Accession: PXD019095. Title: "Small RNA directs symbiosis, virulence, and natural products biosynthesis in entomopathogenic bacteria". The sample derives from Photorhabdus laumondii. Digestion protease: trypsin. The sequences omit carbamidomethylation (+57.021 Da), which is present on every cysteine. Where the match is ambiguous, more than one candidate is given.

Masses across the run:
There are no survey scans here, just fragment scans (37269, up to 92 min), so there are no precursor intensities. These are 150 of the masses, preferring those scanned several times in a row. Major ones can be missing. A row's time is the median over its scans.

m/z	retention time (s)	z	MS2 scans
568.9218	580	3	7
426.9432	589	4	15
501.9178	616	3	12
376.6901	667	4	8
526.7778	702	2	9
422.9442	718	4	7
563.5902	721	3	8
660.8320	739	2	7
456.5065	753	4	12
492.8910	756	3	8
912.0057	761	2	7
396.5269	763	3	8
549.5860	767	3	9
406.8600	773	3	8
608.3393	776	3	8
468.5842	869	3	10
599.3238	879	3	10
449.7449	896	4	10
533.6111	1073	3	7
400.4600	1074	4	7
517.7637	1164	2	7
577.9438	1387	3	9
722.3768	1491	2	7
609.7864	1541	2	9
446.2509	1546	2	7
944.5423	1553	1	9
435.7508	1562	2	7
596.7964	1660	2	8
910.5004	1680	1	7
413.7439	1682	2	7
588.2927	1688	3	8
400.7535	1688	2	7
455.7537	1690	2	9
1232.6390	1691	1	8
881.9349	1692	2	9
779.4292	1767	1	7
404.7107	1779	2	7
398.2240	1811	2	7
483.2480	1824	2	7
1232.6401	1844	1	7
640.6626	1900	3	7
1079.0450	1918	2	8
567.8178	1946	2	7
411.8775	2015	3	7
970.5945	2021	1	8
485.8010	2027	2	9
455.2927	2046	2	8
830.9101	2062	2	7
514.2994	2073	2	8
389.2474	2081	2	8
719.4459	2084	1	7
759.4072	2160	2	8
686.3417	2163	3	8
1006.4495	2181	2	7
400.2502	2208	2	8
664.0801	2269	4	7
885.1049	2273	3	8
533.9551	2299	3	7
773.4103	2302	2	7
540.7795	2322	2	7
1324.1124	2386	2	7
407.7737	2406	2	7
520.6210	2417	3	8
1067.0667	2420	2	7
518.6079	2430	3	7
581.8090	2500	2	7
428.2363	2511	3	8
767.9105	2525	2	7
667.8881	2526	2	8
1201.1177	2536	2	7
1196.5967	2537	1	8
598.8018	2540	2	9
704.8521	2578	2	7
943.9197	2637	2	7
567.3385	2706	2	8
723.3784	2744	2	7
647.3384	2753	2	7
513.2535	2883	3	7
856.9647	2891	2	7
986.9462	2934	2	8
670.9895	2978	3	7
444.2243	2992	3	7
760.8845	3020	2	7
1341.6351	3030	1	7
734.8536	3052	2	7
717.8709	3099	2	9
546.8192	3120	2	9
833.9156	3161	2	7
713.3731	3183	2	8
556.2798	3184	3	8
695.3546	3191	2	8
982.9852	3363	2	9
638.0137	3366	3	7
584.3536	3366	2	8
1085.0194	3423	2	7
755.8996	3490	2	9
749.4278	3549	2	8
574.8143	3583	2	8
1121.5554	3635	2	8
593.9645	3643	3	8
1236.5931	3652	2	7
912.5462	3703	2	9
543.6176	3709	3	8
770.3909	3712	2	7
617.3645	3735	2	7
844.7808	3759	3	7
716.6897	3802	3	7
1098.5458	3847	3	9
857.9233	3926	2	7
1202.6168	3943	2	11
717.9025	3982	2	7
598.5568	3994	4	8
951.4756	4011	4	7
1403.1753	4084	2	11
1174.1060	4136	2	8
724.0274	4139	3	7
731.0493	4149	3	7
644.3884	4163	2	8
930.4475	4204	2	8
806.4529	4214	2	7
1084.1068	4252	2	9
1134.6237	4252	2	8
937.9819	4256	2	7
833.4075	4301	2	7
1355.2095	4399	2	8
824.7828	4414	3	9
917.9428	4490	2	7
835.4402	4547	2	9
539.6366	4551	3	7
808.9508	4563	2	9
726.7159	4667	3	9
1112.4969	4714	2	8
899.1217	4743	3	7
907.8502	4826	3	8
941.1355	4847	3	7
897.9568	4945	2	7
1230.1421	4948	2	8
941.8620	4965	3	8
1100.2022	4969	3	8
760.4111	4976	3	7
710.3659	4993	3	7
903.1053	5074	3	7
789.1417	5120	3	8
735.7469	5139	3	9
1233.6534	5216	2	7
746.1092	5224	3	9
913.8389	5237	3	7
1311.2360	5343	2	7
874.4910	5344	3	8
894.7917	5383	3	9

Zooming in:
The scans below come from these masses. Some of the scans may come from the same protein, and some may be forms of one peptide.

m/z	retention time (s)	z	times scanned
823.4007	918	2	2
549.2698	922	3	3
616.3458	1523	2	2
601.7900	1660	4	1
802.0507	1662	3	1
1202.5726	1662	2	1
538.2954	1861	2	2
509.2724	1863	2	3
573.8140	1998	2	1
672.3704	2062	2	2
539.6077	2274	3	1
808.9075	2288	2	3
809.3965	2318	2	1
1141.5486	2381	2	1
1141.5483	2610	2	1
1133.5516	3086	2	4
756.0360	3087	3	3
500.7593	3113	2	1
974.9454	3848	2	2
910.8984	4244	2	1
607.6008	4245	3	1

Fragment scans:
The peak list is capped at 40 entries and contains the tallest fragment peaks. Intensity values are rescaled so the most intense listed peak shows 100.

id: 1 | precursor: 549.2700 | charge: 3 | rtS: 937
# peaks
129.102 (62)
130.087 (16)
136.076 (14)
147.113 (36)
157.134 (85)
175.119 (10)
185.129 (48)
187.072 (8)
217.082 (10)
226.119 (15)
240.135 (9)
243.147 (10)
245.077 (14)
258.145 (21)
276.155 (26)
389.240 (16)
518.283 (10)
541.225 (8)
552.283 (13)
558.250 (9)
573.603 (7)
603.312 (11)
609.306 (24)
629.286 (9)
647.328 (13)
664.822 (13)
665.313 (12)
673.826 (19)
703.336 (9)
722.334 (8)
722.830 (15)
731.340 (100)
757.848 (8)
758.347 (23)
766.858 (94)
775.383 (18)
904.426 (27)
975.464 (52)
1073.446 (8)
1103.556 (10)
Top candidate: LADENKAEQEEIEK (almost certain)
Source protein: Chaperone protein HtpG (htpG, Q7N0P4)
Matched peaks: y1-18 at 129.102 | y1-17 at 130.087 | y1 at 147.113 | a2 at 157.134 | b2 at 185.129 | int. AD at 187.072 | int. DE-28 at 217.082 | int. NK at 243.147 | int. DE at 245.077 | y2-18 at 258.145 | y2 at 276.155 | y3 at 389.240 | y4 at 518.283 | y9(2+) at 552.283 | y10(2+) at 609.306 | b11(2+) at 629.286 | y5 at 647.328 | y11-18(2+) at 664.822 | y11-17(2+) at 665.313 | y11(2+) at 673.826 | y12-18(2+) at 722.334 | y12-17(2+) at 722.830 | y12(2+) at 731.340 | y13-18(2+) at 757.848 | y13(2+) at 766.858 | y6 at 775.383 | y7 at 904.426 | y8 at 975.464 | y9 at 1103.556

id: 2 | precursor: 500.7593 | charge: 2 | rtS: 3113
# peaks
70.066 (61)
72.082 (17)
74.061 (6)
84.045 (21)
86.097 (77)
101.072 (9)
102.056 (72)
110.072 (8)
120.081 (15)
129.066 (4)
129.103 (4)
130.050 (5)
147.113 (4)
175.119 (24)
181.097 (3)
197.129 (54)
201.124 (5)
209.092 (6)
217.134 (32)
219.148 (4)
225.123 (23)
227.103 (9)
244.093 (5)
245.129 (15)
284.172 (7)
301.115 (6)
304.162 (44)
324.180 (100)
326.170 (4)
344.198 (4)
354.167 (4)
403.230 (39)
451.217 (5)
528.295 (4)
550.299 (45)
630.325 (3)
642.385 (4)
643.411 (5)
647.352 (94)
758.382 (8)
Top candidate: (pyro)-QLEPFVER (almost certain)
Source protein: Chaperone protein HtpG (htpG, Q7N0P4)
Matched peaks: imm P at 70.066 | imm V at 72.082 | a1 at 84.045 | imm L/I at 86.097 | imm Q at 101.072 | imm E at 102.056 | imm F at 120.081 | y1 at 175.119 | a2 at 197.129 | int. EP-18 at 209.092 | int. PF-28 at 217.134 | b2 at 225.123 | int. EP at 227.103 | int. PF at 245.129 | y2 at 304.162 | y5(2+) at 324.180 | a3 at 326.170 | int. PFV at 344.198 | b3 at 354.167 | y3 at 403.230 | b4 at 451.217 | y4 at 550.299 | y5-17 at 630.325 | y5 at 647.352 | y6-18 at 758.382

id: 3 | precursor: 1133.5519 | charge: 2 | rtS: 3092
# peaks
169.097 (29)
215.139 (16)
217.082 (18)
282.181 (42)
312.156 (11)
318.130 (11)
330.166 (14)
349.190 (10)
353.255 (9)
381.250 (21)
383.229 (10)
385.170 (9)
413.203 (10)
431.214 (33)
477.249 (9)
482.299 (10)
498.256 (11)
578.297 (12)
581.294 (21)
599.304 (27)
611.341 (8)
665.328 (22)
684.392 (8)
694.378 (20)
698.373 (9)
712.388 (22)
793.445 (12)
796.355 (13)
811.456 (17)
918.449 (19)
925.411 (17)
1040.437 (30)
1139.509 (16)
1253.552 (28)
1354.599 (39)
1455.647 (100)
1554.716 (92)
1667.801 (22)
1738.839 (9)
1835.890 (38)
Top candidate: LTDTPAIVTTNVDEMSTQMAK (almost certain)
Source protein: Chaperone protein HtpG (htpG, Q7N0P4)
Matched peaks: int. PA at 169.097 | b2 at 215.139 | int. TD at 217.082 | int. PAI at 282.181 | b3-18 at 312.156 | int. TDT at 318.130 | b3 at 330.166 | y3 at 349.190 | int. PAIV at 381.250 | int. TPAI at 383.229 | int. DTPA at 385.170 | b4-18 at 413.203 | b4 at 431.214 | y4 at 477.249 | int. PAIVT at 482.299 | y5 at 578.297 | b6-18 at 581.294 | b6 at 599.304 | y6 at 665.328 | a7 at 684.392 | b7-18 at 694.378 | b7 at 712.388 | b8-18 at 793.445 | b8 at 811.456 | y17(2+) at 918.449 | y8 at 925.411 | y9 at 1040.437 | y10 at 1139.509 | y11 at 1253.552 | y12 at 1354.599 | y13 at 1455.647 | y14 at 1554.716 | y15 at 1667.801 | y16 at 1738.839 | y17 at 1835.890

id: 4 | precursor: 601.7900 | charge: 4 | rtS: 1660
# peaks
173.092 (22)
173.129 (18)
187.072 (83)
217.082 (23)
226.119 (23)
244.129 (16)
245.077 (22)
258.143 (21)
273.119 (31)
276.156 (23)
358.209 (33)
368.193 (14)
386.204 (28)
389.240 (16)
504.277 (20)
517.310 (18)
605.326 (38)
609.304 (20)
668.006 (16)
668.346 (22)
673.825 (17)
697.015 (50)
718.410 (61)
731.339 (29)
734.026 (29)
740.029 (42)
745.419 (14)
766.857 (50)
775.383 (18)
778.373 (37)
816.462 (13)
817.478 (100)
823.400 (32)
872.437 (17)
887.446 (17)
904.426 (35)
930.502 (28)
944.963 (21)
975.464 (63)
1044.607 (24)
Against scan 1, the neutral mass is about 758.34 Da heavier. The peaks in common include scan 1's y3, y6, y7, y8, y10(2+), y11(2+), y12(2+) and y13(2+).
Top candidate: ADESLDKLADENKAEQEEIEK (almost certain)
Source protein: Chaperone protein HtpG (htpG, Q7N0P4)
Matched peaks: b2 at 187.072 | int. ES at 217.082 | int. DK at 244.129 | int. DE at 245.077 | y2-18 at 258.143 | y2 at 276.156 | y3 at 389.240 | y10(2+) at 609.304 | y17(3+) at 668.006 | y17(3+) isotope at 668.346 | y11(2+) at 673.825 | y18(3+) at 697.015 | y12(2+) at 731.339 | y19(3+) at 740.029 | y13(2+) at 766.857 | y6 at 775.383 | y20(3+) at 778.373 | y14(2+) at 823.400 | b8 at 872.437 | y15(2+) at 887.446 | y7 at 904.426 | y16(2+) at 944.963 | y8 at 975.464
Probable second peptide in the scan: SAGGIVLTGTAAGK, charge 2, m/z 601.84; its peaks: b4 at 273.119 | b5 at 386.204 | y6 at 504.277 | y7 at 605.326 | y8 at 718.410 | y9 at 817.478 | y12 at 1044.607

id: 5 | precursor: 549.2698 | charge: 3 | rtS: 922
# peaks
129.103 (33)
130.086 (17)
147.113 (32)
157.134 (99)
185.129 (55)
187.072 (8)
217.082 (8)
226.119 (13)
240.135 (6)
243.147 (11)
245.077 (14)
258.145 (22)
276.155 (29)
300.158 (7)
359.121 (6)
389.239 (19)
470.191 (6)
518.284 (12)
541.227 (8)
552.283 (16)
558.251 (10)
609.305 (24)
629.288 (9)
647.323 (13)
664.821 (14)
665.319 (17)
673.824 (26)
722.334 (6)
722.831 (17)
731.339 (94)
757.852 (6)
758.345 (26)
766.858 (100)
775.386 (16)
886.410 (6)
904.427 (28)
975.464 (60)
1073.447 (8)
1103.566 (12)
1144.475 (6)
Same precursor as scan 1 and at about the same time. The peaks in common include scan 1's y7, y8, y9, y9(2+), y10(2+), y11(2+), y12(2+) and y13(2+).
Top candidate: LADENKAEQEEIEK (almost certain)
Source protein: Chaperone protein HtpG (htpG, Q7N0P4)
Matched peaks: y1-18 at 129.103 | y1-17 at 130.086 | y1 at 147.113 | a2 at 157.134 | b2 at 185.129 | int. AD at 187.072 | int. DE-28 at 217.082 | int. NK at 243.147 | int. DE at 245.077 | y2-18 at 258.145 | y2 at 276.155 | b3 at 300.158 | int. DEN at 359.121 | y3 at 389.239 | y4 at 518.284 | y9(2+) at 552.283 | y10(2+) at 609.305 | b11(2+) at 629.288 | y5 at 647.323 | y11-18(2+) at 664.821 | y11-17(2+) at 665.319 | y11(2+) at 673.824 | y12-18(2+) at 722.334 | y12-17(2+) at 722.831 | y12(2+) at 731.339 | y13-18(2+) at 757.852 | y13(2+) at 766.858 | y6 at 775.386 | y7-18 at 886.410 | y7 at 904.427 | y8 at 975.464 | y9 at 1103.566

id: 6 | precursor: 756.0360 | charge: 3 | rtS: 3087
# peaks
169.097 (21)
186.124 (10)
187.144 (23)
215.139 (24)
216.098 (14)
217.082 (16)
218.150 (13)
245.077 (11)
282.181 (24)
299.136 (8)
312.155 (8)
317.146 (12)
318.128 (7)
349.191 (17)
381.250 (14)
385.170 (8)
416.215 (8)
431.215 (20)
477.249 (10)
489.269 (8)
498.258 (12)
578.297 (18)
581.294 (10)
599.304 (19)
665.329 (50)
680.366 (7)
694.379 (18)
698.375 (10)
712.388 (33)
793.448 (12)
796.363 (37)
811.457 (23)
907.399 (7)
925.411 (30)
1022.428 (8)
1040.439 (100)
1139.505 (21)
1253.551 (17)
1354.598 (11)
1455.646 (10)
Same neutral mass as scan 3, in a different charge state and at about the same time. Shared peaks include that scan's y5, y6, y8, y9, y10, y11, y12 and y13.
Top candidate: LTDTPAIVTTNVDEMSTQMAK (almost certain)
Source protein: Chaperone protein HtpG (htpG, Q7N0P4)
Matched peaks: int. PA at 169.097 | a2 at 187.144 | b2 at 215.139 | int. TN at 216.098 | int. TD at 217.082 | y2 at 218.150 | int. DE at 245.077 | int. PAI at 282.181 | int. TTN-18 at 299.136 | b3-18 at 312.155 | int. TTN at 317.146 | int. TDT at 318.128 | y3 at 349.191 | int. PAIV at 381.250 | int. DTPA at 385.170 | int. VTTN at 416.215 | b4 at 431.215 | y4 at 477.249 | y5 at 578.297 | b6-18 at 581.294 | b6 at 599.304 | y6 at 665.329 | b7-18 at 694.379 | b7 at 712.388 | b8-18 at 793.448 | y7 at 796.363 | b8 at 811.457 | y8-18 at 907.399 | y8 at 925.411 | y9-18 at 1022.428 | y9 at 1040.439 | y10 at 1139.505 | y11 at 1253.551 | y12 at 1354.598 | y13 at 1455.646

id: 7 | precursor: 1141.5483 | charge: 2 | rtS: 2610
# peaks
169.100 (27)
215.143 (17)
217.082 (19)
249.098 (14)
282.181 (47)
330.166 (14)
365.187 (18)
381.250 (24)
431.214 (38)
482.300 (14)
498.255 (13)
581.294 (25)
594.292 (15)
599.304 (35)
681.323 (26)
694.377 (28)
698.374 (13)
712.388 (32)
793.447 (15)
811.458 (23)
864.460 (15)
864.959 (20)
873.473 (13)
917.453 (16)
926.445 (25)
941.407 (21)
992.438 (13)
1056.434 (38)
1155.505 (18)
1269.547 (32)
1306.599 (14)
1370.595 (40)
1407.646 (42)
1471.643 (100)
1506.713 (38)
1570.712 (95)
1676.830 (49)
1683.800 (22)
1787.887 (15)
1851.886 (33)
Against scan 3, this peptide measures about 15.99 Da heavier. The peaks in common include that scan's b3, b4, b6, b7 and b8. Shifted by that mass: that scan's y3 to 365.187, y5 to 594.292, y6 to 681.323, y8 to 941.407, y9 to 1056.434.
Top candidate: LTDTPAIVTTNVDEMSTQM(ox)AK (almost certain)
Source protein: Chaperone protein HtpG (htpG, Q7N0P4)
Matched peaks: int. PA at 169.100 | int. TD at 217.082 | int. PAI at 282.181 | b3 at 330.166 | y3 at 365.187 | int. PAIV at 381.250 | b4 at 431.214 | int. PAIVT at 482.300 | b6-18 at 581.294 | y5 at 594.292 | b6 at 599.304 | y6 at 681.323 | b7-18 at 694.377 | b7 at 712.388 | b8-18 at 793.447 | b8 at 811.458 | y17(2+) at 926.445 | y8 at 941.407 | y9-64 at 992.438 | y9 at 1056.434 | y10 at 1155.505 | y11 at 1269.547 | y12-64 at 1306.599 | y12 at 1370.595 | y13-64 at 1407.646 | y13 at 1471.643 | y14-64 at 1506.713 | y14 at 1570.712 | y15 at 1683.800 | y17-64 at 1787.887 | y17 at 1851.886

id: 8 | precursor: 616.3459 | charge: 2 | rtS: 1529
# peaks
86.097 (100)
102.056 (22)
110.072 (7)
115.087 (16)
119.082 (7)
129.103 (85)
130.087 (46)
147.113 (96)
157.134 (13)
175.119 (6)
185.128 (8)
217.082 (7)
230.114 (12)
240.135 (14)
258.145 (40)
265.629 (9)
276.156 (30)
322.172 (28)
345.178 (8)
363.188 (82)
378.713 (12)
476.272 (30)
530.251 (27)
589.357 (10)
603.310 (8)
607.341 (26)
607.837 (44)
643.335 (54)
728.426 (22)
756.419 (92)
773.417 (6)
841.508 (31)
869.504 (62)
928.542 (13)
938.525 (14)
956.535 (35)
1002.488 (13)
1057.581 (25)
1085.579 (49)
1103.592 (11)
Top candidate: RMNQLLLSEK (almost certain)
Source protein: Chaperone protein HtpG (htpG, Q7N0P4)
Matched peaks: imm L/I at 86.097 | imm E at 102.056 | y1-18 at 129.103 | y1-17 at 130.087 | y1 at 147.113 | int. SE at 217.082 | y2-18 at 258.145 | y2 at 276.156 | b5(2+) at 322.172 | y3-18 at 345.178 | y3 at 363.188 | b6(2+) at 378.713 | y4 at 476.272 | b4 at 530.251 | y5 at 589.357 | precursor-18(2+) at 607.341 | precursor-17(2+) at 607.837 | b5 at 643.335 | a6 at 728.426 | b6 at 756.419 | a7 at 841.508 | b7 at 869.504 | a8 at 928.542 | b8-18 at 938.525 | b8 at 956.535 | y9-18 at 1057.581 | b9 at 1085.579

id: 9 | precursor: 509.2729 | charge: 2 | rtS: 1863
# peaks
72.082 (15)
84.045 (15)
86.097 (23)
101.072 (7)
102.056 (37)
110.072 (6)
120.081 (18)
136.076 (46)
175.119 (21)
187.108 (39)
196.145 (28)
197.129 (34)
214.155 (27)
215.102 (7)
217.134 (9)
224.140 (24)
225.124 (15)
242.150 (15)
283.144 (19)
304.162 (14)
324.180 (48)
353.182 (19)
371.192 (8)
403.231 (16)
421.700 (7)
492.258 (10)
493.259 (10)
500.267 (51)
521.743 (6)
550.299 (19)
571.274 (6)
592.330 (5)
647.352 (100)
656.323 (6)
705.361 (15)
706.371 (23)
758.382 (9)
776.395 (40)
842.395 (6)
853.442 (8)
Relative to scan 2, this peptide measures about 17.03 Da heavier. Shared peaks include that scan's y1, y2, y3, y4, y5 and y5(2+). Shifted by that mass: that scan's b2 to 242.150, b3 to 371.192.
Top candidate: QLEPFVER (almost certain)
Source protein: Chaperone protein HtpG (htpG, Q7N0P4)
Matched peaks: imm V at 72.082 | imm E-18 at 84.045 | imm L/I at 86.097 | a1 at 101.072 | imm E at 102.056 | imm F at 120.081 | y1 at 175.119 | a2 at 214.155 | b2-18 at 224.140 | b2-17 at 225.124 | b2 at 242.150 | y2 at 304.162 | y5(2+) at 324.180 | b3-18 at 353.182 | b3 at 371.192 | y3 at 403.231 | precursor-18(2+) at 500.267 | y4 at 550.299 | y5 at 647.352 | y6-18 at 758.382 | y6 at 776.395

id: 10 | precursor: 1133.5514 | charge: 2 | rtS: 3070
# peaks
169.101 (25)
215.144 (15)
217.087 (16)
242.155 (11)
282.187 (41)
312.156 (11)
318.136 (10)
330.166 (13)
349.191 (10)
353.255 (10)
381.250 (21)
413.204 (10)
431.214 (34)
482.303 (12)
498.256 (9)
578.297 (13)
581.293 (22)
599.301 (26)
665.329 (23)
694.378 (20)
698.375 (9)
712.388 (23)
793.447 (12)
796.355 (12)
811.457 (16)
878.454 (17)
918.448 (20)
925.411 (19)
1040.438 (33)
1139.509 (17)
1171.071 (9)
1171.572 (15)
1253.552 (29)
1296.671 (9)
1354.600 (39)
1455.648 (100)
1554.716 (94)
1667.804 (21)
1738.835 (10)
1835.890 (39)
Same precursor as scan 3 and at about the same time. Recurring here: that scan's y11, y12, y13, y14, y15, y16, y17 and y17(2+).
Top candidate: LTDTPAIVTTNVDEMSTQMAK (almost certain)
Source protein: Chaperone protein HtpG (htpG, Q7N0P4)
Matched peaks: b3-18 at 312.156 | b3 at 330.166 | y3 at 349.191 | int. PAIV at 381.250 | b4-18 at 413.204 | b4 at 431.214 | int. PAIVT at 482.303 | y5 at 578.297 | b6-18 at 581.293 | b6 at 599.301 | y6 at 665.329 | b7-18 at 694.378 | b7 at 712.388 | b8-18 at 793.447 | b8 at 811.457 | y17(2+) at 918.448 | y8 at 925.411 | y9 at 1040.438 | y10 at 1139.509 | y11 at 1253.552 | y12 at 1354.600 | y13 at 1455.648 | y14 at 1554.716 | y15 at 1667.804 | y16 at 1738.835 | y17 at 1835.890

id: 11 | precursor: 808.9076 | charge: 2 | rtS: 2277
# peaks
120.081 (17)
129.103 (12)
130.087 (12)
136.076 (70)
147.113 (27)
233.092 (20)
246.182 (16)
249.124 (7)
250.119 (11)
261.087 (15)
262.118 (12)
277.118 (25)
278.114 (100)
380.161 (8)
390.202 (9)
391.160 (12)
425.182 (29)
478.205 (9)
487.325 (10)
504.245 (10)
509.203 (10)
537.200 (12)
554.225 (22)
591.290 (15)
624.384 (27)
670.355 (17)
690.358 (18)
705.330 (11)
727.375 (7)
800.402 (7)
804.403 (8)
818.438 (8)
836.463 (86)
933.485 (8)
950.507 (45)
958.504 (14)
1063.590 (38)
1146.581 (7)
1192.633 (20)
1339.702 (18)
Top candidate: YNFELNPDHQLVK (almost certain)
Source protein: Chaperone protein HtpG (htpG, Q7N0P4)
Matched peaks: imm F at 120.081 | y1-18 at 129.103 | y1-17 at 130.087 | imm Y at 136.076 | y1 at 147.113 | y2 at 246.182 | int. FE-28 at 249.124 | a2 at 250.119 | b2-17 at 261.087 | int. NF at 262.118 | int. FE at 277.118 | b2 at 278.114 | int. FEL at 390.202 | int. NFE at 391.160 | b3 at 425.182 | int. PDHQ at 478.205 | y4 at 487.325 | int. NFEL at 504.245 | b4-17 at 537.200 | b4 at 554.225 | int. PDHQL at 591.290 | y5 at 624.384 | y11(2+) at 670.355 | int. PDHQLV at 690.358 | y12(2+) at 727.375 | precursor-17(2+) at 800.402 | y7 at 836.463 | y8-17 at 933.485 | y8 at 950.507 | y9 at 1063.590 | y10 at 1192.633 | y11 at 1339.702

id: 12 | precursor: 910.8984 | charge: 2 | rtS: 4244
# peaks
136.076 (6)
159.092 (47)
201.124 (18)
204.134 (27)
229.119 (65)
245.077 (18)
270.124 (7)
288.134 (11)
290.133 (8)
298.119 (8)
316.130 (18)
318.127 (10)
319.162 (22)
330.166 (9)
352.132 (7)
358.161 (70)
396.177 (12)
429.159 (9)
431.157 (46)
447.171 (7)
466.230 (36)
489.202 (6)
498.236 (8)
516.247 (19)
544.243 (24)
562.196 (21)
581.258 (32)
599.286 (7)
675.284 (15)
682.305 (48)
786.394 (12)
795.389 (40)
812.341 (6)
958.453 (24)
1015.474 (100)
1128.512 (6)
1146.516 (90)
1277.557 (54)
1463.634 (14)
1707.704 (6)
Top candidate: IDEWMMGYLTDFDGK (almost certain)
Source protein: Chaperone protein HtpG (htpG, Q7N0P4)
Matched peaks: imm Y at 136.076 | imm W at 159.092 | a2 at 201.124 | y2 at 204.134 | b2 at 229.119 | int. DE at 245.077 | int. EW-28 at 288.134 | int. WM-28 at 290.133 | int. EW-18 at 298.119 | int. EW at 316.130 | int. WM at 318.127 | y3 at 319.162 | a3 at 330.166 | int. MGY at 352.132 | b3 at 358.161 | int. EWM-18 at 429.159 | int. DEW at 431.157 | int. EWM at 447.171 | y4 at 466.230 | a4 at 516.247 | b4 at 544.243 | int. DEWM at 562.196 | y5 at 581.258 | b5 at 675.284 | y6 at 682.305 | y7 at 795.389 | y8 at 958.453 | y9 at 1015.474 | y10-18 at 1128.512 | y10 at 1146.516 | y11 at 1277.557 | y12 at 1463.634 | y14 at 1707.704

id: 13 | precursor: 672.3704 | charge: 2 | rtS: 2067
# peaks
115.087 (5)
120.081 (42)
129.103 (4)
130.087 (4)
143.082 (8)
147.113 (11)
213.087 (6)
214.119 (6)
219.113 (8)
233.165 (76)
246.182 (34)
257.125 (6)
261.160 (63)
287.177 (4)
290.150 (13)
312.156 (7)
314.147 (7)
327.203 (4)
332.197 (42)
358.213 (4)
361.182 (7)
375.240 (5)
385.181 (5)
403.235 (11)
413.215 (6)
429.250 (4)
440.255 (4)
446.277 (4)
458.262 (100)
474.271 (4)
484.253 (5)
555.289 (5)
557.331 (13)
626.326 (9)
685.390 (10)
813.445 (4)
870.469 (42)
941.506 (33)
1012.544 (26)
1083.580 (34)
Top candidate: LFAAAGQQVPDVK (almost certain)
Source protein: Chaperone protein HtpG (htpG, Q7N0P4)
Matched peaks: int. AA-28 at 115.087 | imm F at 120.081 | y1-18 at 129.103 | y1-17 at 130.087 | int. AA at 143.082 | y1 at 147.113 | int. PD at 213.087 | int. AAA at 214.119 | int. FA at 219.113 | a2 at 233.165 | y2 at 246.182 | int. QQ at 257.125 | b2 at 261.160 | int. FAA at 290.150 | int. VPD at 312.156 | int. GQQ at 314.147 | b3 at 332.197 | int. FAAA at 361.182 | a4 at 375.240 | int. AGQQ at 385.181 | b4 at 403.235 | int. GQQV at 413.215 | y4-18 at 440.255 | a5 at 446.277 | y4 at 458.262 | b5 at 474.271 | y5 at 557.331 | y6 at 685.390 | y7 at 813.445 | y8 at 870.469 | y9 at 941.506 | y10 at 1012.544 | y11 at 1083.580

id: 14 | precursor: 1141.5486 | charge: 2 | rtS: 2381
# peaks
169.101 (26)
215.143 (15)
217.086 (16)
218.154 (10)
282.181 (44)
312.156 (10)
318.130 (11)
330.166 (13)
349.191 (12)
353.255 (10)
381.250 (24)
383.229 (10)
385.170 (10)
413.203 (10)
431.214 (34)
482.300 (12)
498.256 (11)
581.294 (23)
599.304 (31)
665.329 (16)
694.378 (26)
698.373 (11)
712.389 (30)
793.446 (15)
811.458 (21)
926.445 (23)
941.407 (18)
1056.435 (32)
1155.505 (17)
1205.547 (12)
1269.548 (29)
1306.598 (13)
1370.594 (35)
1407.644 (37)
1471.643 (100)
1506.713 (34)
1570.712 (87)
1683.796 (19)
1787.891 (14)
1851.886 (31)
Same precursor as scan 7, but 4 min earlier. A modification may sit on another residue here, which would move the fragments between the two sites. Shared peaks include that scan's y10, y11, y12, y13, y14, y15, y17 and y17(2+).
Top candidate: LTDTPAIVTTNVDEM(ox)STQMAK (almost certain)
Source protein: Chaperone protein HtpG (htpG, Q7N0P4)
Matched peaks: int. PA at 169.101 | int. TD at 217.086 | int. PAI at 282.181 | b3-18 at 312.156 | int. TDT at 318.130 | b3 at 330.166 | y3 at 349.191 | int. PAIV at 381.250 | int. TPAI at 383.229 | int. DTPA at 385.170 | b4-18 at 413.203 | b4 at 431.214 | int. PAIVT at 482.300 | b6-18 at 581.294 | b6 at 599.304 | y6 at 665.329 | b7-18 at 694.378 | b7 at 712.389 | b8-18 at 793.446 | b8 at 811.458 | y17(2+) at 926.445 | y8 at 941.407 | y9 at 1056.435 | y10 at 1155.505 | y11-64 at 1205.547 | y11 at 1269.548 | y12-64 at 1306.598 | y12 at 1370.594 | y13-64 at 1407.644 | y13 at 1471.643 | y14-64 at 1506.713 | y14 at 1570.712 | y15 at 1683.796 | y17-64 at 1787.891 | y17 at 1851.886

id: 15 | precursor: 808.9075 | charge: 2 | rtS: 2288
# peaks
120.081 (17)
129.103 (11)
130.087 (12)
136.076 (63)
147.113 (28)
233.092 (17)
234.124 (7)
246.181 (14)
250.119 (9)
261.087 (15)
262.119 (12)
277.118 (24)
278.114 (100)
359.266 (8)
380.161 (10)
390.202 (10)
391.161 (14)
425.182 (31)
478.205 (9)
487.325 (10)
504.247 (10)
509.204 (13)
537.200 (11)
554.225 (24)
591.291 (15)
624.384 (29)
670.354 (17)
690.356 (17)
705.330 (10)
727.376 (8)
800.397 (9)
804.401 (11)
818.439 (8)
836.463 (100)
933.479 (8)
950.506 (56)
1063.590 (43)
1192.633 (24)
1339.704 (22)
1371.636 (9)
The same precursor as scan 11 and at about the same time. The peaks in common include that scan's y5, y7, y8, y9, y10, y11, y11(2+) and y12(2+).
Top candidate: YNFELNPDHQLVK (almost certain)
Source protein: Chaperone protein HtpG (htpG, Q7N0P4)
Matched peaks: imm F at 120.081 | y1-18 at 129.103 | y1-17 at 130.087 | imm Y at 136.076 | y1 at 147.113 | int. NF-28 at 234.124 | y2 at 246.181 | a2 at 250.119 | b2-17 at 261.087 | int. NF at 262.119 | int. FE at 277.118 | b2 at 278.114 | y3 at 359.266 | int. FEL at 390.202 | int. NFE at 391.161 | b3 at 425.182 | int. PDHQ at 478.205 | y4 at 487.325 | int. NFEL at 504.247 | b4-17 at 537.200 | b4 at 554.225 | int. PDHQL at 591.291 | y5 at 624.384 | y11(2+) at 670.354 | int. PDHQLV at 690.356 | y12(2+) at 727.376 | precursor-17(2+) at 800.397 | y7 at 836.463 | y8-17 at 933.479 | y8 at 950.506 | y9 at 1063.590 | y10 at 1192.633 | y11 at 1339.704 | b11 at 1371.636

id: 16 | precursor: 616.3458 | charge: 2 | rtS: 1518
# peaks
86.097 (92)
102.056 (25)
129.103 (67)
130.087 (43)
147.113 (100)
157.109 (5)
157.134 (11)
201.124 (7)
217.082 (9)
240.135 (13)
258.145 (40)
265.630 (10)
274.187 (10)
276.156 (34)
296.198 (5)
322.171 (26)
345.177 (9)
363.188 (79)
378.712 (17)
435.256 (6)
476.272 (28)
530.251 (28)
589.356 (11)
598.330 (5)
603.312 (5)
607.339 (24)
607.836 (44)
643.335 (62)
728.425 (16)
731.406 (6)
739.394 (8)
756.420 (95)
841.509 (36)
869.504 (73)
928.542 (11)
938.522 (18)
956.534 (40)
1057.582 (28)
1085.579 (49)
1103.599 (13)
Same precursor as scan 8 and at about the same time. Recurring here: scan 8's b7, b8, b9, y1, y2, y3, y4 and y5.
Top candidate: RMNQLLLSEK (almost certain)
Source protein: Chaperone protein HtpG (htpG, Q7N0P4)
Matched peaks: imm L/I at 86.097 | imm E at 102.056 | y1-18 at 129.103 | y1-17 at 130.087 | y1 at 147.113 | int. LS at 201.124 | int. SE at 217.082 | y2-18 at 258.145 | y2 at 276.156 | b5(2+) at 322.171 | y3-18 at 345.177 | y3 at 363.188 | b6(2+) at 378.712 | b7(2+) at 435.256 | y4 at 476.272 | b4 at 530.251 | y5 at 589.356 | precursor-18(2+) at 607.339 | precursor-17(2+) at 607.836 | b5 at 643.335 | a6 at 728.425 | b6-17 at 739.394 | b6 at 756.420 | a7 at 841.509 | b7 at 869.504 | a8 at 928.542 | b8-18 at 938.522 | b8 at 956.534 | y9-18 at 1057.582 | b9 at 1085.579

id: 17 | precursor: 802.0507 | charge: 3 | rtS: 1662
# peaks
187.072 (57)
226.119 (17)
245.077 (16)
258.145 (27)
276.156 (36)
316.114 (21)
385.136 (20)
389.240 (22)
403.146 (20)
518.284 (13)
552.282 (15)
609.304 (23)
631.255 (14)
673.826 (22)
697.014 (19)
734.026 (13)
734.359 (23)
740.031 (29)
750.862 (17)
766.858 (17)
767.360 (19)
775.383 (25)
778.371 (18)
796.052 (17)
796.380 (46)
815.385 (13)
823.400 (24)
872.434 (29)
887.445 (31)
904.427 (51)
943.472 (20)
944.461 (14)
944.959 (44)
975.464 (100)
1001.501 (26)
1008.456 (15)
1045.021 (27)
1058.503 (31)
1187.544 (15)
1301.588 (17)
Same neutral mass as scan 4, in a different charge state and at about the same time. The peaks in common include that scan's y11(2+), y13(2+), y14(2+), y15(2+), y16(2+), y18(3+), y19(3+) and y20(3+).
Top candidate: ADESLDKLADENKAEQEEIEK (almost certain)
Source protein: Chaperone protein HtpG (htpG, Q7N0P4)
Matched peaks: b2 at 187.072 | int. DE at 245.077 | y2-18 at 258.145 | y2 at 276.156 | b3 at 316.114 | b4-18 at 385.136 | y3 at 389.240 | b4 at 403.146 | y4 at 518.284 | y9(2+) at 552.282 | y10(2+) at 609.304 | b6 at 631.255 | y11(2+) at 673.826 | y18(3+) at 697.014 | y19(3+) at 740.031 | b14(2+) at 750.862 | y13(2+) at 766.858 | y13(2+) isotope at 767.360 | y6 at 775.383 | y20(3+) at 778.371 | precursor-18(3+) at 796.052 | precursor-17(3+) at 796.380 | b15(2+) at 815.385 | y14(2+) at 823.400 | b8 at 872.434 | y15(2+) at 887.445 | y7 at 904.427 | b9 at 943.472 | b9 isotope at 944.461 | y16(2+) at 944.959 | y8 at 975.464 | y17(2+) at 1001.501 | b18(2+) at 1008.456 | y18(2+) at 1045.021 | b10 at 1058.503 | b11 at 1187.544 | b12 at 1301.588

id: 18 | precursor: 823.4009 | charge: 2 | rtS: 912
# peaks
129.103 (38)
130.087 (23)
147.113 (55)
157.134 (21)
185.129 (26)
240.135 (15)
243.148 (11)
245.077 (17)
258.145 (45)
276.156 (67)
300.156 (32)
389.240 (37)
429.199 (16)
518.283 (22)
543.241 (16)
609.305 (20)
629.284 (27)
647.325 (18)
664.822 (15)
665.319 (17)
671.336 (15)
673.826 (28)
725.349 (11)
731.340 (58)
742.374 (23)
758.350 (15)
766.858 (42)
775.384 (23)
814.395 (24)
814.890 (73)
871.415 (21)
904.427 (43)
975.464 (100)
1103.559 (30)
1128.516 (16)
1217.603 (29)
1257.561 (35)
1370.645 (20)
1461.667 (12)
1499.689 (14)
Same neutral mass as scan 5, in a different charge state and at about the same time. Recurring here: scan 5's y6, y7, y8, y9, y10(2+), y11(2+), y12(2+) and y13(2+).
Top candidate: LADENKAEQEEIEK (almost certain)
Source protein: Chaperone protein HtpG (htpG, Q7N0P4)
Matched peaks: y1-18 at 129.103 | y1-17 at 130.087 | y1 at 147.113 | a2 at 157.134 | b2 at 185.129 | int. NK at 243.148 | int. DE at 245.077 | y2-18 at 258.145 | y2 at 276.156 | b3 at 300.156 | y3 at 389.240 | b4 at 429.199 | y4 at 518.283 | b5 at 543.241 | y10(2+) at 609.305 | b11(2+) at 629.284 | y5 at 647.325 | y11-18(2+) at 664.822 | y11-17(2+) at 665.319 | b6 at 671.336 | y11(2+) at 673.826 | b7-17 at 725.349 | y12(2+) at 731.340 | b7 at 742.374 | y6-17 at 758.350 | y13(2+) at 766.858 | y6 at 775.384 | precursor-18(2+) at 814.395 | precursor-17(2+) at 814.890 | b8 at 871.415 | y7 at 904.427 | y8 at 975.464 | y9 at 1103.559 | b10 at 1128.516 | y10 at 1217.603 | b11 at 1257.561 | b12 at 1370.645 | y12 at 1461.667 | b13 at 1499.689

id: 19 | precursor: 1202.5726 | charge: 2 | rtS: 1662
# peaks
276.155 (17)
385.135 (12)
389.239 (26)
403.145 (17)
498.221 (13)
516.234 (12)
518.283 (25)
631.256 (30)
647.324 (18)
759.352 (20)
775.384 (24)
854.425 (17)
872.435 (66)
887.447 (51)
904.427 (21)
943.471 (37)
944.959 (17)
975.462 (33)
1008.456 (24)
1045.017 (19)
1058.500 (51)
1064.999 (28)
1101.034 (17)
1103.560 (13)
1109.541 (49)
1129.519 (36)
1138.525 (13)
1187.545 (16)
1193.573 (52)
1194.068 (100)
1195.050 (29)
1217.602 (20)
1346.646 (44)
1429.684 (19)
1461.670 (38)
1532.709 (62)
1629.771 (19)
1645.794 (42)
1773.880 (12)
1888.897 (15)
Same neutral mass as scan 4, in a different charge state and at about the same time. Shared peaks include scan 4's b8, y2, y3, y6, y7, y8, y15(2+) and y16(2+).
Top candidate: ADESLDKLADENKAEQEEIEK (almost certain)
Source protein: Chaperone protein HtpG (htpG, Q7N0P4)
Matched peaks: y2 at 276.155 | b4-18 at 385.135 | y3 at 389.239 | b4 at 403.145 | b5-18 at 498.221 | b5 at 516.234 | y4 at 518.283 | b6 at 631.256 | y5 at 647.324 | b7 at 759.352 | y6 at 775.384 | b8-18 at 854.425 | b8 at 872.435 | y15(2+) at 887.447 | y7 at 904.427 | b9 at 943.471 | y16(2+) at 944.959 | y8 at 975.462 | b18(2+) at 1008.456 | y18(2+) at 1045.017 | b10 at 1058.500 | b19(2+) at 1064.999 | y19-17(2+) at 1101.034 | y9 at 1103.560 | y19(2+) at 1109.541 | b20(2+) at 1129.519 | b11 at 1187.545 | precursor-18(2+) at 1193.573 | precursor-17(2+) at 1194.068 | y10 at 1217.602 | y11 at 1346.646 | b13 at 1429.684 | y12 at 1461.670 | y13 at 1532.709 | b15 at 1629.771 | y14 at 1645.794 | y15 at 1773.880 | y16 at 1888.897

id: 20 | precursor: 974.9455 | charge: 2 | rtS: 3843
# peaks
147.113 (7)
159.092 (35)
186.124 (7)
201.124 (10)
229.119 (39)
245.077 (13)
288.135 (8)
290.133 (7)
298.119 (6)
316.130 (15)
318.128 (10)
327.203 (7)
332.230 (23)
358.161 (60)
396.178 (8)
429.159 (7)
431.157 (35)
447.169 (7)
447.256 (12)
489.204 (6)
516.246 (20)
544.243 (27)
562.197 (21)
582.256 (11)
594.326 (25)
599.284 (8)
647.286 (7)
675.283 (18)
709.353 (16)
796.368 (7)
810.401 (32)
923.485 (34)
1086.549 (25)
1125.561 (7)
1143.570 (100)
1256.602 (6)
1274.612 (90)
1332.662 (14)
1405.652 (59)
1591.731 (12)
Relative to scan 12, this peptide measures about 128.09 Da heavier. Recurring here: scan 12's b2, b3, b4 and b5. Moved by the same mass: that scan's y2 to 332.230 (y3 here), y3 to 447.256 (y4 here), y4 to 594.326 (y5 here), y5 to 709.353 (y6 here), y6 to 810.401 (y7 here).
Top candidate: IDEWMMGYLTDFDGKK (almost certain)
Source protein: Chaperone protein HtpG (htpG, Q7N0P4)
Matched peaks: y1 at 147.113 | imm W at 159.092 | int. GK at 186.124 | a2 at 201.124 | b2 at 229.119 | int. DE at 245.077 | int. EW-28 at 288.135 | int. WM-28 at 290.133 | int. EW-18 at 298.119 | int. EW at 316.130 | int. WM at 318.128 | y3 at 332.230 | b3 at 358.161 | int. EWM-18 at 429.159 | int. DEW at 431.157 | int. EWM at 447.169 | y4 at 447.256 | a4 at 516.246 | b4 at 544.243 | int. DEWM at 562.197 | y5 at 594.326 | a5 at 647.286 | b5 at 675.283 | y6 at 709.353 | y13(2+) at 796.368 | y7 at 810.401 | y8 at 923.485 | y9 at 1086.549 | y10-18 at 1125.561 | y10 at 1143.570 | y11-18 at 1256.602 | y11 at 1274.612 | y12 at 1405.652 | y13 at 1591.731

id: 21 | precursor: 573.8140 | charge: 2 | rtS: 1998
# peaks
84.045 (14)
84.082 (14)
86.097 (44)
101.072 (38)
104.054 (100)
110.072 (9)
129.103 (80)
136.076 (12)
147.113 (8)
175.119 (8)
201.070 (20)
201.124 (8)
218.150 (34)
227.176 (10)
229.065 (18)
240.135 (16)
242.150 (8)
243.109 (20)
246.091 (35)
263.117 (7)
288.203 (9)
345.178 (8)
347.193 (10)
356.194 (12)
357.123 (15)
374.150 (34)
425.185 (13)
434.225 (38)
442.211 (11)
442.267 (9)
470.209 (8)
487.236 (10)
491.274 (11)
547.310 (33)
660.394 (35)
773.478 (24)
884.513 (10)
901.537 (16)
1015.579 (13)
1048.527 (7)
Top candidate: MNQLLLSEKA (almost certain)
Source protein: Chaperone protein HtpG (htpG, Q7N0P4)
Matched peaks: imm E-18 at 84.045 | imm K-17 at 84.082 | imm L/I at 86.097 | imm Q at 101.072 | imm M at 104.054 | y2-17 at 201.124 | y2 at 218.150 | int. LL at 227.176 | b2-17 at 229.065 | int. QL at 242.150 | int. NQ at 243.109 | b2 at 246.091 | int. SEK at 345.178 | y3 at 347.193 | int. NQL at 356.194 | b3-17 at 357.123 | b3 at 374.150 | y4 at 434.225 | y8-18(2+) at 442.267 | b4-17 at 470.209 | b4 at 487.236 | y5 at 547.310 | y6 at 660.394 | y7 at 773.478 | y8-17 at 884.513 | y8 at 901.537 | y9 at 1015.579

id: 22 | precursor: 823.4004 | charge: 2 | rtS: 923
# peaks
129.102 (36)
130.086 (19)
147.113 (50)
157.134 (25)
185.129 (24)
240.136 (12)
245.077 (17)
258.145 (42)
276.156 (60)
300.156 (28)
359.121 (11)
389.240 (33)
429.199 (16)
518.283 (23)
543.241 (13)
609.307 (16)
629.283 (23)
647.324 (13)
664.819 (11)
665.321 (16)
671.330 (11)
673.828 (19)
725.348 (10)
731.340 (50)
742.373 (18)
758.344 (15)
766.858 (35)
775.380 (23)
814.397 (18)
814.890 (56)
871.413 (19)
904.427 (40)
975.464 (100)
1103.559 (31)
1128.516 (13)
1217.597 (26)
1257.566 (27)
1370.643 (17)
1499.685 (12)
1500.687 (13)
The same precursor as scan 18 and at about the same time. Shared peaks include scan 18's y7, y8, y9, y10, y10(2+), y11(2+), y12(2+) and y13(2+).
Top candidate: LADENKAEQEEIEK (almost certain)
Source protein: Chaperone protein HtpG (htpG, Q7N0P4)
Matched peaks: y1-18 at 129.102 | y1-17 at 130.086 | y1 at 147.113 | a2 at 157.134 | b2 at 185.129 | int. DE at 245.077 | y2-18 at 258.145 | y2 at 276.156 | b3 at 300.156 | int. DEN at 359.121 | y3 at 389.240 | b4 at 429.199 | y4 at 518.283 | b5 at 543.241 | y10(2+) at 609.307 | b11(2+) at 629.283 | y5 at 647.324 | y11-18(2+) at 664.819 | y11-18(2+) isotope at 665.321 | b6 at 671.330 | y11(2+) at 673.828 | b7-17 at 725.348 | y12(2+) at 731.340 | b7 at 742.373 | y13(2+) at 766.858 | y6 at 775.380 | precursor-18(2+) at 814.397 | precursor-17(2+) at 814.890 | b8 at 871.413 | y7 at 904.427 | y8 at 975.464 | y9 at 1103.559 | b10 at 1128.516 | y10 at 1217.597 | b11 at 1257.566 | b12 at 1370.643 | b13 at 1499.685 | b13 isotope at 1500.687

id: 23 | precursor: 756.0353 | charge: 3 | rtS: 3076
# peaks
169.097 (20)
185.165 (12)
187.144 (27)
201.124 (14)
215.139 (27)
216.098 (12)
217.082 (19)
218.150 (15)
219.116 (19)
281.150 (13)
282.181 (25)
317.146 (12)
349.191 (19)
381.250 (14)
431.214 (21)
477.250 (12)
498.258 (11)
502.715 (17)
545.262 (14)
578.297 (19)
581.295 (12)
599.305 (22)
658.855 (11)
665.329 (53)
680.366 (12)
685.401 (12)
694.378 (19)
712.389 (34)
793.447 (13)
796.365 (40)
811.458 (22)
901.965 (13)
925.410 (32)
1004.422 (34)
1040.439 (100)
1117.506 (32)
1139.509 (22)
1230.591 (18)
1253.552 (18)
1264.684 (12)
Same precursor as scan 6 and at about the same time. Shared peaks include scan 6's y4, y5, y6, y7, y8, y9, y10 and y11.
Top candidate: LTDTPAIVTTNVDEMSTQMAK (almost certain)
Source protein: Chaperone protein HtpG (htpG, Q7N0P4)
Matched peaks: int. PA at 169.097 | a2 at 187.144 | y2-17 at 201.124 | b2 at 215.139 | int. TN at 216.098 | int. TD at 217.082 | y2 at 218.150 | int. PAI at 282.181 | int. TTN at 317.146 | y3 at 349.191 | int. PAIV at 381.250 | b4 at 431.214 | y4 at 477.250 | y5 at 578.297 | b6-18 at 581.295 | b6 at 599.305 | y6 at 665.329 | b7-18 at 694.378 | b7 at 712.389 | b8-18 at 793.447 | y7 at 796.365 | b8 at 811.458 | y8 at 925.410 | y9 at 1040.439 | y10 at 1139.509 | y11 at 1253.552

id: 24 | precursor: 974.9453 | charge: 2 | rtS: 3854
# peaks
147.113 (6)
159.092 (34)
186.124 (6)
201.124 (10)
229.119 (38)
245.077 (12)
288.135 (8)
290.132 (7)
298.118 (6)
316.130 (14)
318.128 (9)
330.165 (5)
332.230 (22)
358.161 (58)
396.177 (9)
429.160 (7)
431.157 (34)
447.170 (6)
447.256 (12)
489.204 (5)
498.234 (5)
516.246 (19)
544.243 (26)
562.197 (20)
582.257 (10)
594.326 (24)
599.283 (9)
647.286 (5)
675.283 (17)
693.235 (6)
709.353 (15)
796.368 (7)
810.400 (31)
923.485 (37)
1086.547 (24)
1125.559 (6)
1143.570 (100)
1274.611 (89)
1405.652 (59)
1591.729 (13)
Same precursor as scan 20 and at about the same time. The peaks in common include that scan's y7, y8, y9, y10, y11, y12, y13 and y13(2+).
Top candidate: IDEWMMGYLTDFDGKK (almost certain)
Source protein: Chaperone protein HtpG (htpG, Q7N0P4)
Matched peaks: y1 at 147.113 | imm W at 159.092 | int. GK at 186.124 | a2 at 201.124 | b2 at 229.119 | int. DE at 245.077 | int. EW-28 at 288.135 | int. WM-28 at 290.132 | int. EW-18 at 298.118 | int. EW at 316.130 | int. WM at 318.128 | a3 at 330.165 | y3 at 332.230 | b3 at 358.161 | int. EWM-18 at 429.160 | int. DEW at 431.157 | int. EWM at 447.170 | y4 at 447.256 | a4 at 516.246 | b4 at 544.243 | int. DEWM at 562.197 | y5 at 594.326 | a5 at 647.286 | b5 at 675.283 | y6 at 709.353 | y13(2+) at 796.368 | y7 at 810.400 | y8 at 923.485 | y9 at 1086.547 | y10-18 at 1125.559 | y10 at 1143.570 | y11 at 1274.611 | y12 at 1405.652 | y13 at 1591.729

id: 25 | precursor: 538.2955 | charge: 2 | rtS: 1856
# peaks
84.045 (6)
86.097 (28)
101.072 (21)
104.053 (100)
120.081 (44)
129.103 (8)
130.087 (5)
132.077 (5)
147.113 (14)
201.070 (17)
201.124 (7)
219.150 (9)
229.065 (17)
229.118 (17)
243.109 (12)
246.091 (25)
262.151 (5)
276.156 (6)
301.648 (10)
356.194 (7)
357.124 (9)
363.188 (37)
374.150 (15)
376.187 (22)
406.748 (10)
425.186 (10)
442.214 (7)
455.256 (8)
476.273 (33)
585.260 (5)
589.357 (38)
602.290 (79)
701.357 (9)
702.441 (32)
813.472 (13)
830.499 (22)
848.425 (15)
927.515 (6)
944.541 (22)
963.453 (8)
Relative to scan 21, the neutral mass is about 71.04 Da lighter. Shared peaks include scan 21's b2 and b3. Shifted by that mass: that scan's y2 to 147.113 (y1 here), y3 to 276.156 (y2 here), y4 to 363.188 (y3 here), y5 to 476.273 (y4 here), y6 to 589.357 (y5 here).
Top candidate: MNQLLLSEK (almost certain)
Source protein: Chaperone protein HtpG (htpG, Q7N0P4)
Matched peaks: imm E-18 at 84.045 | imm L/I at 86.097 | imm Q at 101.072 | imm M at 104.053 | y1-18 at 129.103 | y1-17 at 130.087 | y1 at 147.113 | int. LS at 201.124 | b2-17 at 229.065 | int. NQ at 243.109 | b2 at 246.091 | y2 at 276.156 | int. NQL at 356.194 | b3-17 at 357.124 | y3 at 363.188 | b3 at 374.150 | y7-18(2+) at 406.748 | y4 at 476.273 | y5 at 589.357 | y6 at 702.441 | y7-17 at 813.472 | y7 at 830.499 | y8-17 at 927.515 | y8 at 944.541
Probable second peptide in the scan: LDFVPNESR, charge 2, m/z 538.77; its peaks: b2 at 229.118 | y2 at 262.151 | b3 at 376.187 | y5 at 602.290 | y6 at 701.357 | y7 at 848.425 | y8 at 963.453

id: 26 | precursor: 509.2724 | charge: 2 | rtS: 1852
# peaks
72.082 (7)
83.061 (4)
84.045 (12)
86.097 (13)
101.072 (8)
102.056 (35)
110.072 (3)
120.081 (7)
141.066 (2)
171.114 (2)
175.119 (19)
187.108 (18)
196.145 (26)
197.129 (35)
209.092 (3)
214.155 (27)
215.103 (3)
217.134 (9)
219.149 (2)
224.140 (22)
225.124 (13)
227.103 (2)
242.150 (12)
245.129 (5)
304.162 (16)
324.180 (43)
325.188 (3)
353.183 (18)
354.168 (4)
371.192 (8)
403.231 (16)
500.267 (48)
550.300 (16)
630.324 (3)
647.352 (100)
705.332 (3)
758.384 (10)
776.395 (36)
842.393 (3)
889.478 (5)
Same precursor as scan 9 and at about the same time. Shared peaks include that scan's b3, y1, y2, y3, y4, y5, y5(2+) and y6.
Top candidate: QLEPFVER (almost certain)
Source protein: Chaperone protein HtpG (htpG, Q7N0P4)
Matched peaks: imm V at 72.082 | imm E-18 at 84.045 | imm L/I at 86.097 | a1 at 101.072 | imm E at 102.056 | imm F at 120.081 | y1 at 175.119 | int. EP-18 at 209.092 | a2 at 214.155 | int. PF-28 at 217.134 | b2-18 at 224.140 | b2-17 at 225.124 | int. EP at 227.103 | b2 at 242.150 | int. PF at 245.129 | y2 at 304.162 | y5(2+) at 324.180 | b3-18 at 353.183 | b3-17 at 354.168 | b3 at 371.192 | y3 at 403.231 | precursor-18(2+) at 500.267 | y4 at 550.300 | y5-17 at 630.324 | y5 at 647.352 | y6-18 at 758.384 | y6 at 776.395 | y7 at 889.478

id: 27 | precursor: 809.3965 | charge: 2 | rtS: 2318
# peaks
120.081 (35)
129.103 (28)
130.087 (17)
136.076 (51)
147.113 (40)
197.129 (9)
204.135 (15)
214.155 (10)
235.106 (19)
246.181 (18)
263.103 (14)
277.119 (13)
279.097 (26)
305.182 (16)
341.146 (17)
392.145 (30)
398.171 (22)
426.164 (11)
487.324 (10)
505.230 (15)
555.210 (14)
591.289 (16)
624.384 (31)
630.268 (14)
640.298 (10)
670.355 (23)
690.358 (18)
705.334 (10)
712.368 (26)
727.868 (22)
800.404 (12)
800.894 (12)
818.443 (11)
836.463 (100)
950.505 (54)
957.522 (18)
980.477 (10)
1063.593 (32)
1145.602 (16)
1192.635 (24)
Compared with scan 11, this peptide measures about 0.98 Da heavier. Shared peaks include that scan's y2, y4, y5, y7, y8, y9, y10 and y11(2+). Shifted by that mass, divided by the ion's charge: that scan's b2 to 279.097, b3 to 426.164, b4 to 555.210, y12(2+) to 727.868.
Top candidate: YN(deam)FELNPDHQLVK (almost certain)
Source protein: Chaperone protein HtpG (htpG, Q7N0P4)
Matched peaks: imm F at 120.081 | y1-18 at 129.103 | y1-17 at 130.087 | imm Y at 136.076 | y1 at 147.113 | int. N(deam)F-28 at 235.106 | y2 at 246.181 | int. N(deam)F at 263.103 | int. FE at 277.119 | b2 at 279.097 | int. N(deam)FE at 392.145 | a3 at 398.171 | b3 at 426.164 | y4 at 487.324 | int. N(deam)FEL at 505.230 | b4 at 555.210 | int. PDHQL at 591.289 | y5 at 624.384 | b10(2+) at 630.268 | y11(2+) at 670.355 | int. PDHQLV at 690.358 | y12(2+) at 727.868 | precursor-17(2+) at 800.894 | y7 at 836.463 | y8 at 950.505 | y9 at 1063.593 | y10 at 1192.635

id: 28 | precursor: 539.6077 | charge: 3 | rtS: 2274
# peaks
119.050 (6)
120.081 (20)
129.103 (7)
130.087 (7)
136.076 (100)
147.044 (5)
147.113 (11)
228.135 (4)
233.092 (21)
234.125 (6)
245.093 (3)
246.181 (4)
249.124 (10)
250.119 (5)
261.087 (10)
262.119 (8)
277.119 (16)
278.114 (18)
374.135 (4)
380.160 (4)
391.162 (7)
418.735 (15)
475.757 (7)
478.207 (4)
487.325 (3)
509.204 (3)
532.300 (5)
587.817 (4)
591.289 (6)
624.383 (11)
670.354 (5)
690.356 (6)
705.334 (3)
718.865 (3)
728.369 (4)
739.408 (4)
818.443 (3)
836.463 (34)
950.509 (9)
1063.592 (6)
The same neutral mass as scan 11, at another charge and at about the same time. Recurring here: that scan's y1, y2, y4, y5, y7, y8, y9 and y11(2+).
Top candidate: YNFELNPDHQLVK (almost certain)
Source protein: Chaperone protein HtpG (htpG, Q7N0P4)
Matched peaks: imm F at 120.081 | y1-18 at 129.103 | y1-17 at 130.087 | imm Y at 136.076 | y1 at 147.113 | int. LN at 228.135 | int. NF-28 at 234.125 | y2 at 246.181 | int. FE-28 at 249.124 | a2 at 250.119 | b2-17 at 261.087 | int. NF at 262.119 | int. FE at 277.119 | b2 at 278.114 | int. NFE at 391.162 | y7(2+) at 418.735 | y8(2+) at 475.757 | int. PDHQ at 478.207 | y4 at 487.325 | y9(2+) at 532.300 | y10-18(2+) at 587.817 | int. PDHQL at 591.289 | y5 at 624.383 | y11(2+) at 670.354 | int. PDHQLV at 690.356 | y12-17(2+) at 718.865 | y6 at 739.408 | y7 at 836.463 | y8 at 950.509 | y9 at 1063.592

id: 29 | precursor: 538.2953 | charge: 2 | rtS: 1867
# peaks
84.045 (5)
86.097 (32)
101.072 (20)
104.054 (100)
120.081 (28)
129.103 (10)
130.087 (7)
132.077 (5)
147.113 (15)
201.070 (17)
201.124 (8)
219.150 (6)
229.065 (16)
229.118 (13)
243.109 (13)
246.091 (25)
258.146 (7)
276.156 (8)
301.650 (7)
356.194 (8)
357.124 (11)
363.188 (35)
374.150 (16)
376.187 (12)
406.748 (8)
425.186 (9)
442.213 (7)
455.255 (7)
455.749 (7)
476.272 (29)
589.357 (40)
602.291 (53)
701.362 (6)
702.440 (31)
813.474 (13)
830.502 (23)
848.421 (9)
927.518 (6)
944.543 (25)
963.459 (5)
The same precursor as scan 25 and at about the same time. Recurring here: scan 25's y1, y2, y3, y4, y5, y6, y7 and y8.
Top candidate: MNQLLLSEK (almost certain)
Source protein: Chaperone protein HtpG (htpG, Q7N0P4)
Matched peaks: imm E-18 at 84.045 | imm L/I at 86.097 | imm Q at 101.072 | imm M at 104.054 | y1-18 at 129.103 | y1-17 at 130.087 | y1 at 147.113 | int. LS at 201.124 | b2-17 at 229.065 | int. NQ at 243.109 | b2 at 246.091 | y2-18 at 258.146 | y2 at 276.156 | int. NQL at 356.194 | b3-17 at 357.124 | y3 at 363.188 | b3 at 374.150 | y7-18(2+) at 406.748 | y4 at 476.272 | y5 at 589.357 | y6 at 702.440 | y7-17 at 813.474 | y7 at 830.502 | y8-17 at 927.518 | y8 at 944.543
Probable second peptide in the scan: LDFVPNESR, charge 2, m/z 538.77; its peaks: b2 at 229.118 | b3 at 376.187 | y5 at 602.291 | y6 at 701.362 | y7 at 848.421 | y8 at 963.459

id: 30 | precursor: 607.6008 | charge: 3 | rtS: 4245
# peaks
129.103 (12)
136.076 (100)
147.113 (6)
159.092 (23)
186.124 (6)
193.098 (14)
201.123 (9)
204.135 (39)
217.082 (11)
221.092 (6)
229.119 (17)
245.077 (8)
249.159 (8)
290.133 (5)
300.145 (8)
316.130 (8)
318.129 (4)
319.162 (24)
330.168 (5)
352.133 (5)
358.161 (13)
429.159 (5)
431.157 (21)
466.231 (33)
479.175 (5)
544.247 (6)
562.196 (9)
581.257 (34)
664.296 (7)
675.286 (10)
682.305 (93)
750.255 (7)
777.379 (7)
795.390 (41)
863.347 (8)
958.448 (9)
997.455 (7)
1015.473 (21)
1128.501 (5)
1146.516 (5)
The same neutral mass as scan 12, in a different charge state and at about the same time. The peaks in common include that scan's y3, y4, y5, y6, y7, y8, y9 and y10.
Top candidate: IDEWMMGYLTDFDGK (almost certain)
Source protein: Chaperone protein HtpG (htpG, Q7N0P4)
Matched peaks: y1-18 at 129.103 | imm Y at 136.076 | y1 at 147.113 | imm W at 159.092 | y2-18 at 186.124 | int. GY-28 at 193.098 | a2 at 201.123 | y2 at 204.135 | int. TD at 217.082 | int. GY at 221.092 | b2 at 229.119 | int. DE at 245.077 | int. WM-28 at 290.133 | int. EW at 316.130 | int. WM at 318.129 | y3 at 319.162 | a3 at 330.168 | int. MGY at 352.133 | b3 at 358.161 | int. DEW at 431.157 | y4 at 466.231 | int. TDFD at 479.175 | int. DEWM at 562.196 | y5 at 581.257 | y6-18 at 664.296 | b5 at 675.286 | y6 at 682.305 | y7-18 at 777.379 | y7 at 795.390 | b7 at 863.347 | y8 at 958.448 | y9-18 at 997.455 | y9 at 1015.473 | y10-18 at 1128.501 | y10 at 1146.516

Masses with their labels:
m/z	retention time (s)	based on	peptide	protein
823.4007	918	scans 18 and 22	LADENKAEQEEIEK	htpG
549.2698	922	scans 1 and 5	LADENKAEQEEIEK	htpG
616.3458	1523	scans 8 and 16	RMNQLLLSEK	htpG
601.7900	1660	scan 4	ADESLDKLADENKAEQEEIEK	htpG
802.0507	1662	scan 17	ADESLDKLADENKAEQEEIEK	htpG
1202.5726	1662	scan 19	ADESLDKLADENKAEQEEIEK	htpG
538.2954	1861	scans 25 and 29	MNQLLLSEK	htpG
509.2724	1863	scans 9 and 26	QLEPFVER	htpG
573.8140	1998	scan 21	MNQLLLSEKA	htpG
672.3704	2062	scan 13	LFAAAGQQVPDVK	htpG
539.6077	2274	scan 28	YNFELNPDHQLVK	htpG
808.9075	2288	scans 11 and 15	YNFELNPDHQLVK	htpG
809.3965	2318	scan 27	YN(deam)FELNPDHQLVK	htpG
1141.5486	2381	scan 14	LTDTPAIVTTNVDEM(ox)STQMAK	htpG
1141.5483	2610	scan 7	LTDTPAIVTTNVDEMSTQM(ox)AK	htpG
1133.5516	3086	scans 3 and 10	LTDTPAIVTTNVDEMSTQMAK	htpG
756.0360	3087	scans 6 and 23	LTDTPAIVTTNVDEMSTQMAK	htpG
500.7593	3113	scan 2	(pyro)-QLEPFVER	htpG
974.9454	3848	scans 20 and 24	IDEWMMGYLTDFDGKK	htpG
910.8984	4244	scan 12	IDEWMMGYLTDFDGK	htpG
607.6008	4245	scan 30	IDEWMMGYLTDFDGK	htpG

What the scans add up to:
- Scans 1, 2, 3, 4, 5, 6, 7, 8, 9, 10, 11, 12, 13, 14, 15, 16, 17, 18, 19, 20, 21, 22, 23, 24, 25, 26, 27, 28, 29 and 30: 11 peptides of Chaperone protein HtpG (htpG, Q7N0P4). These scans cover residues 467-482, 489-517, 535-581 and 620-630 of its 630 residues.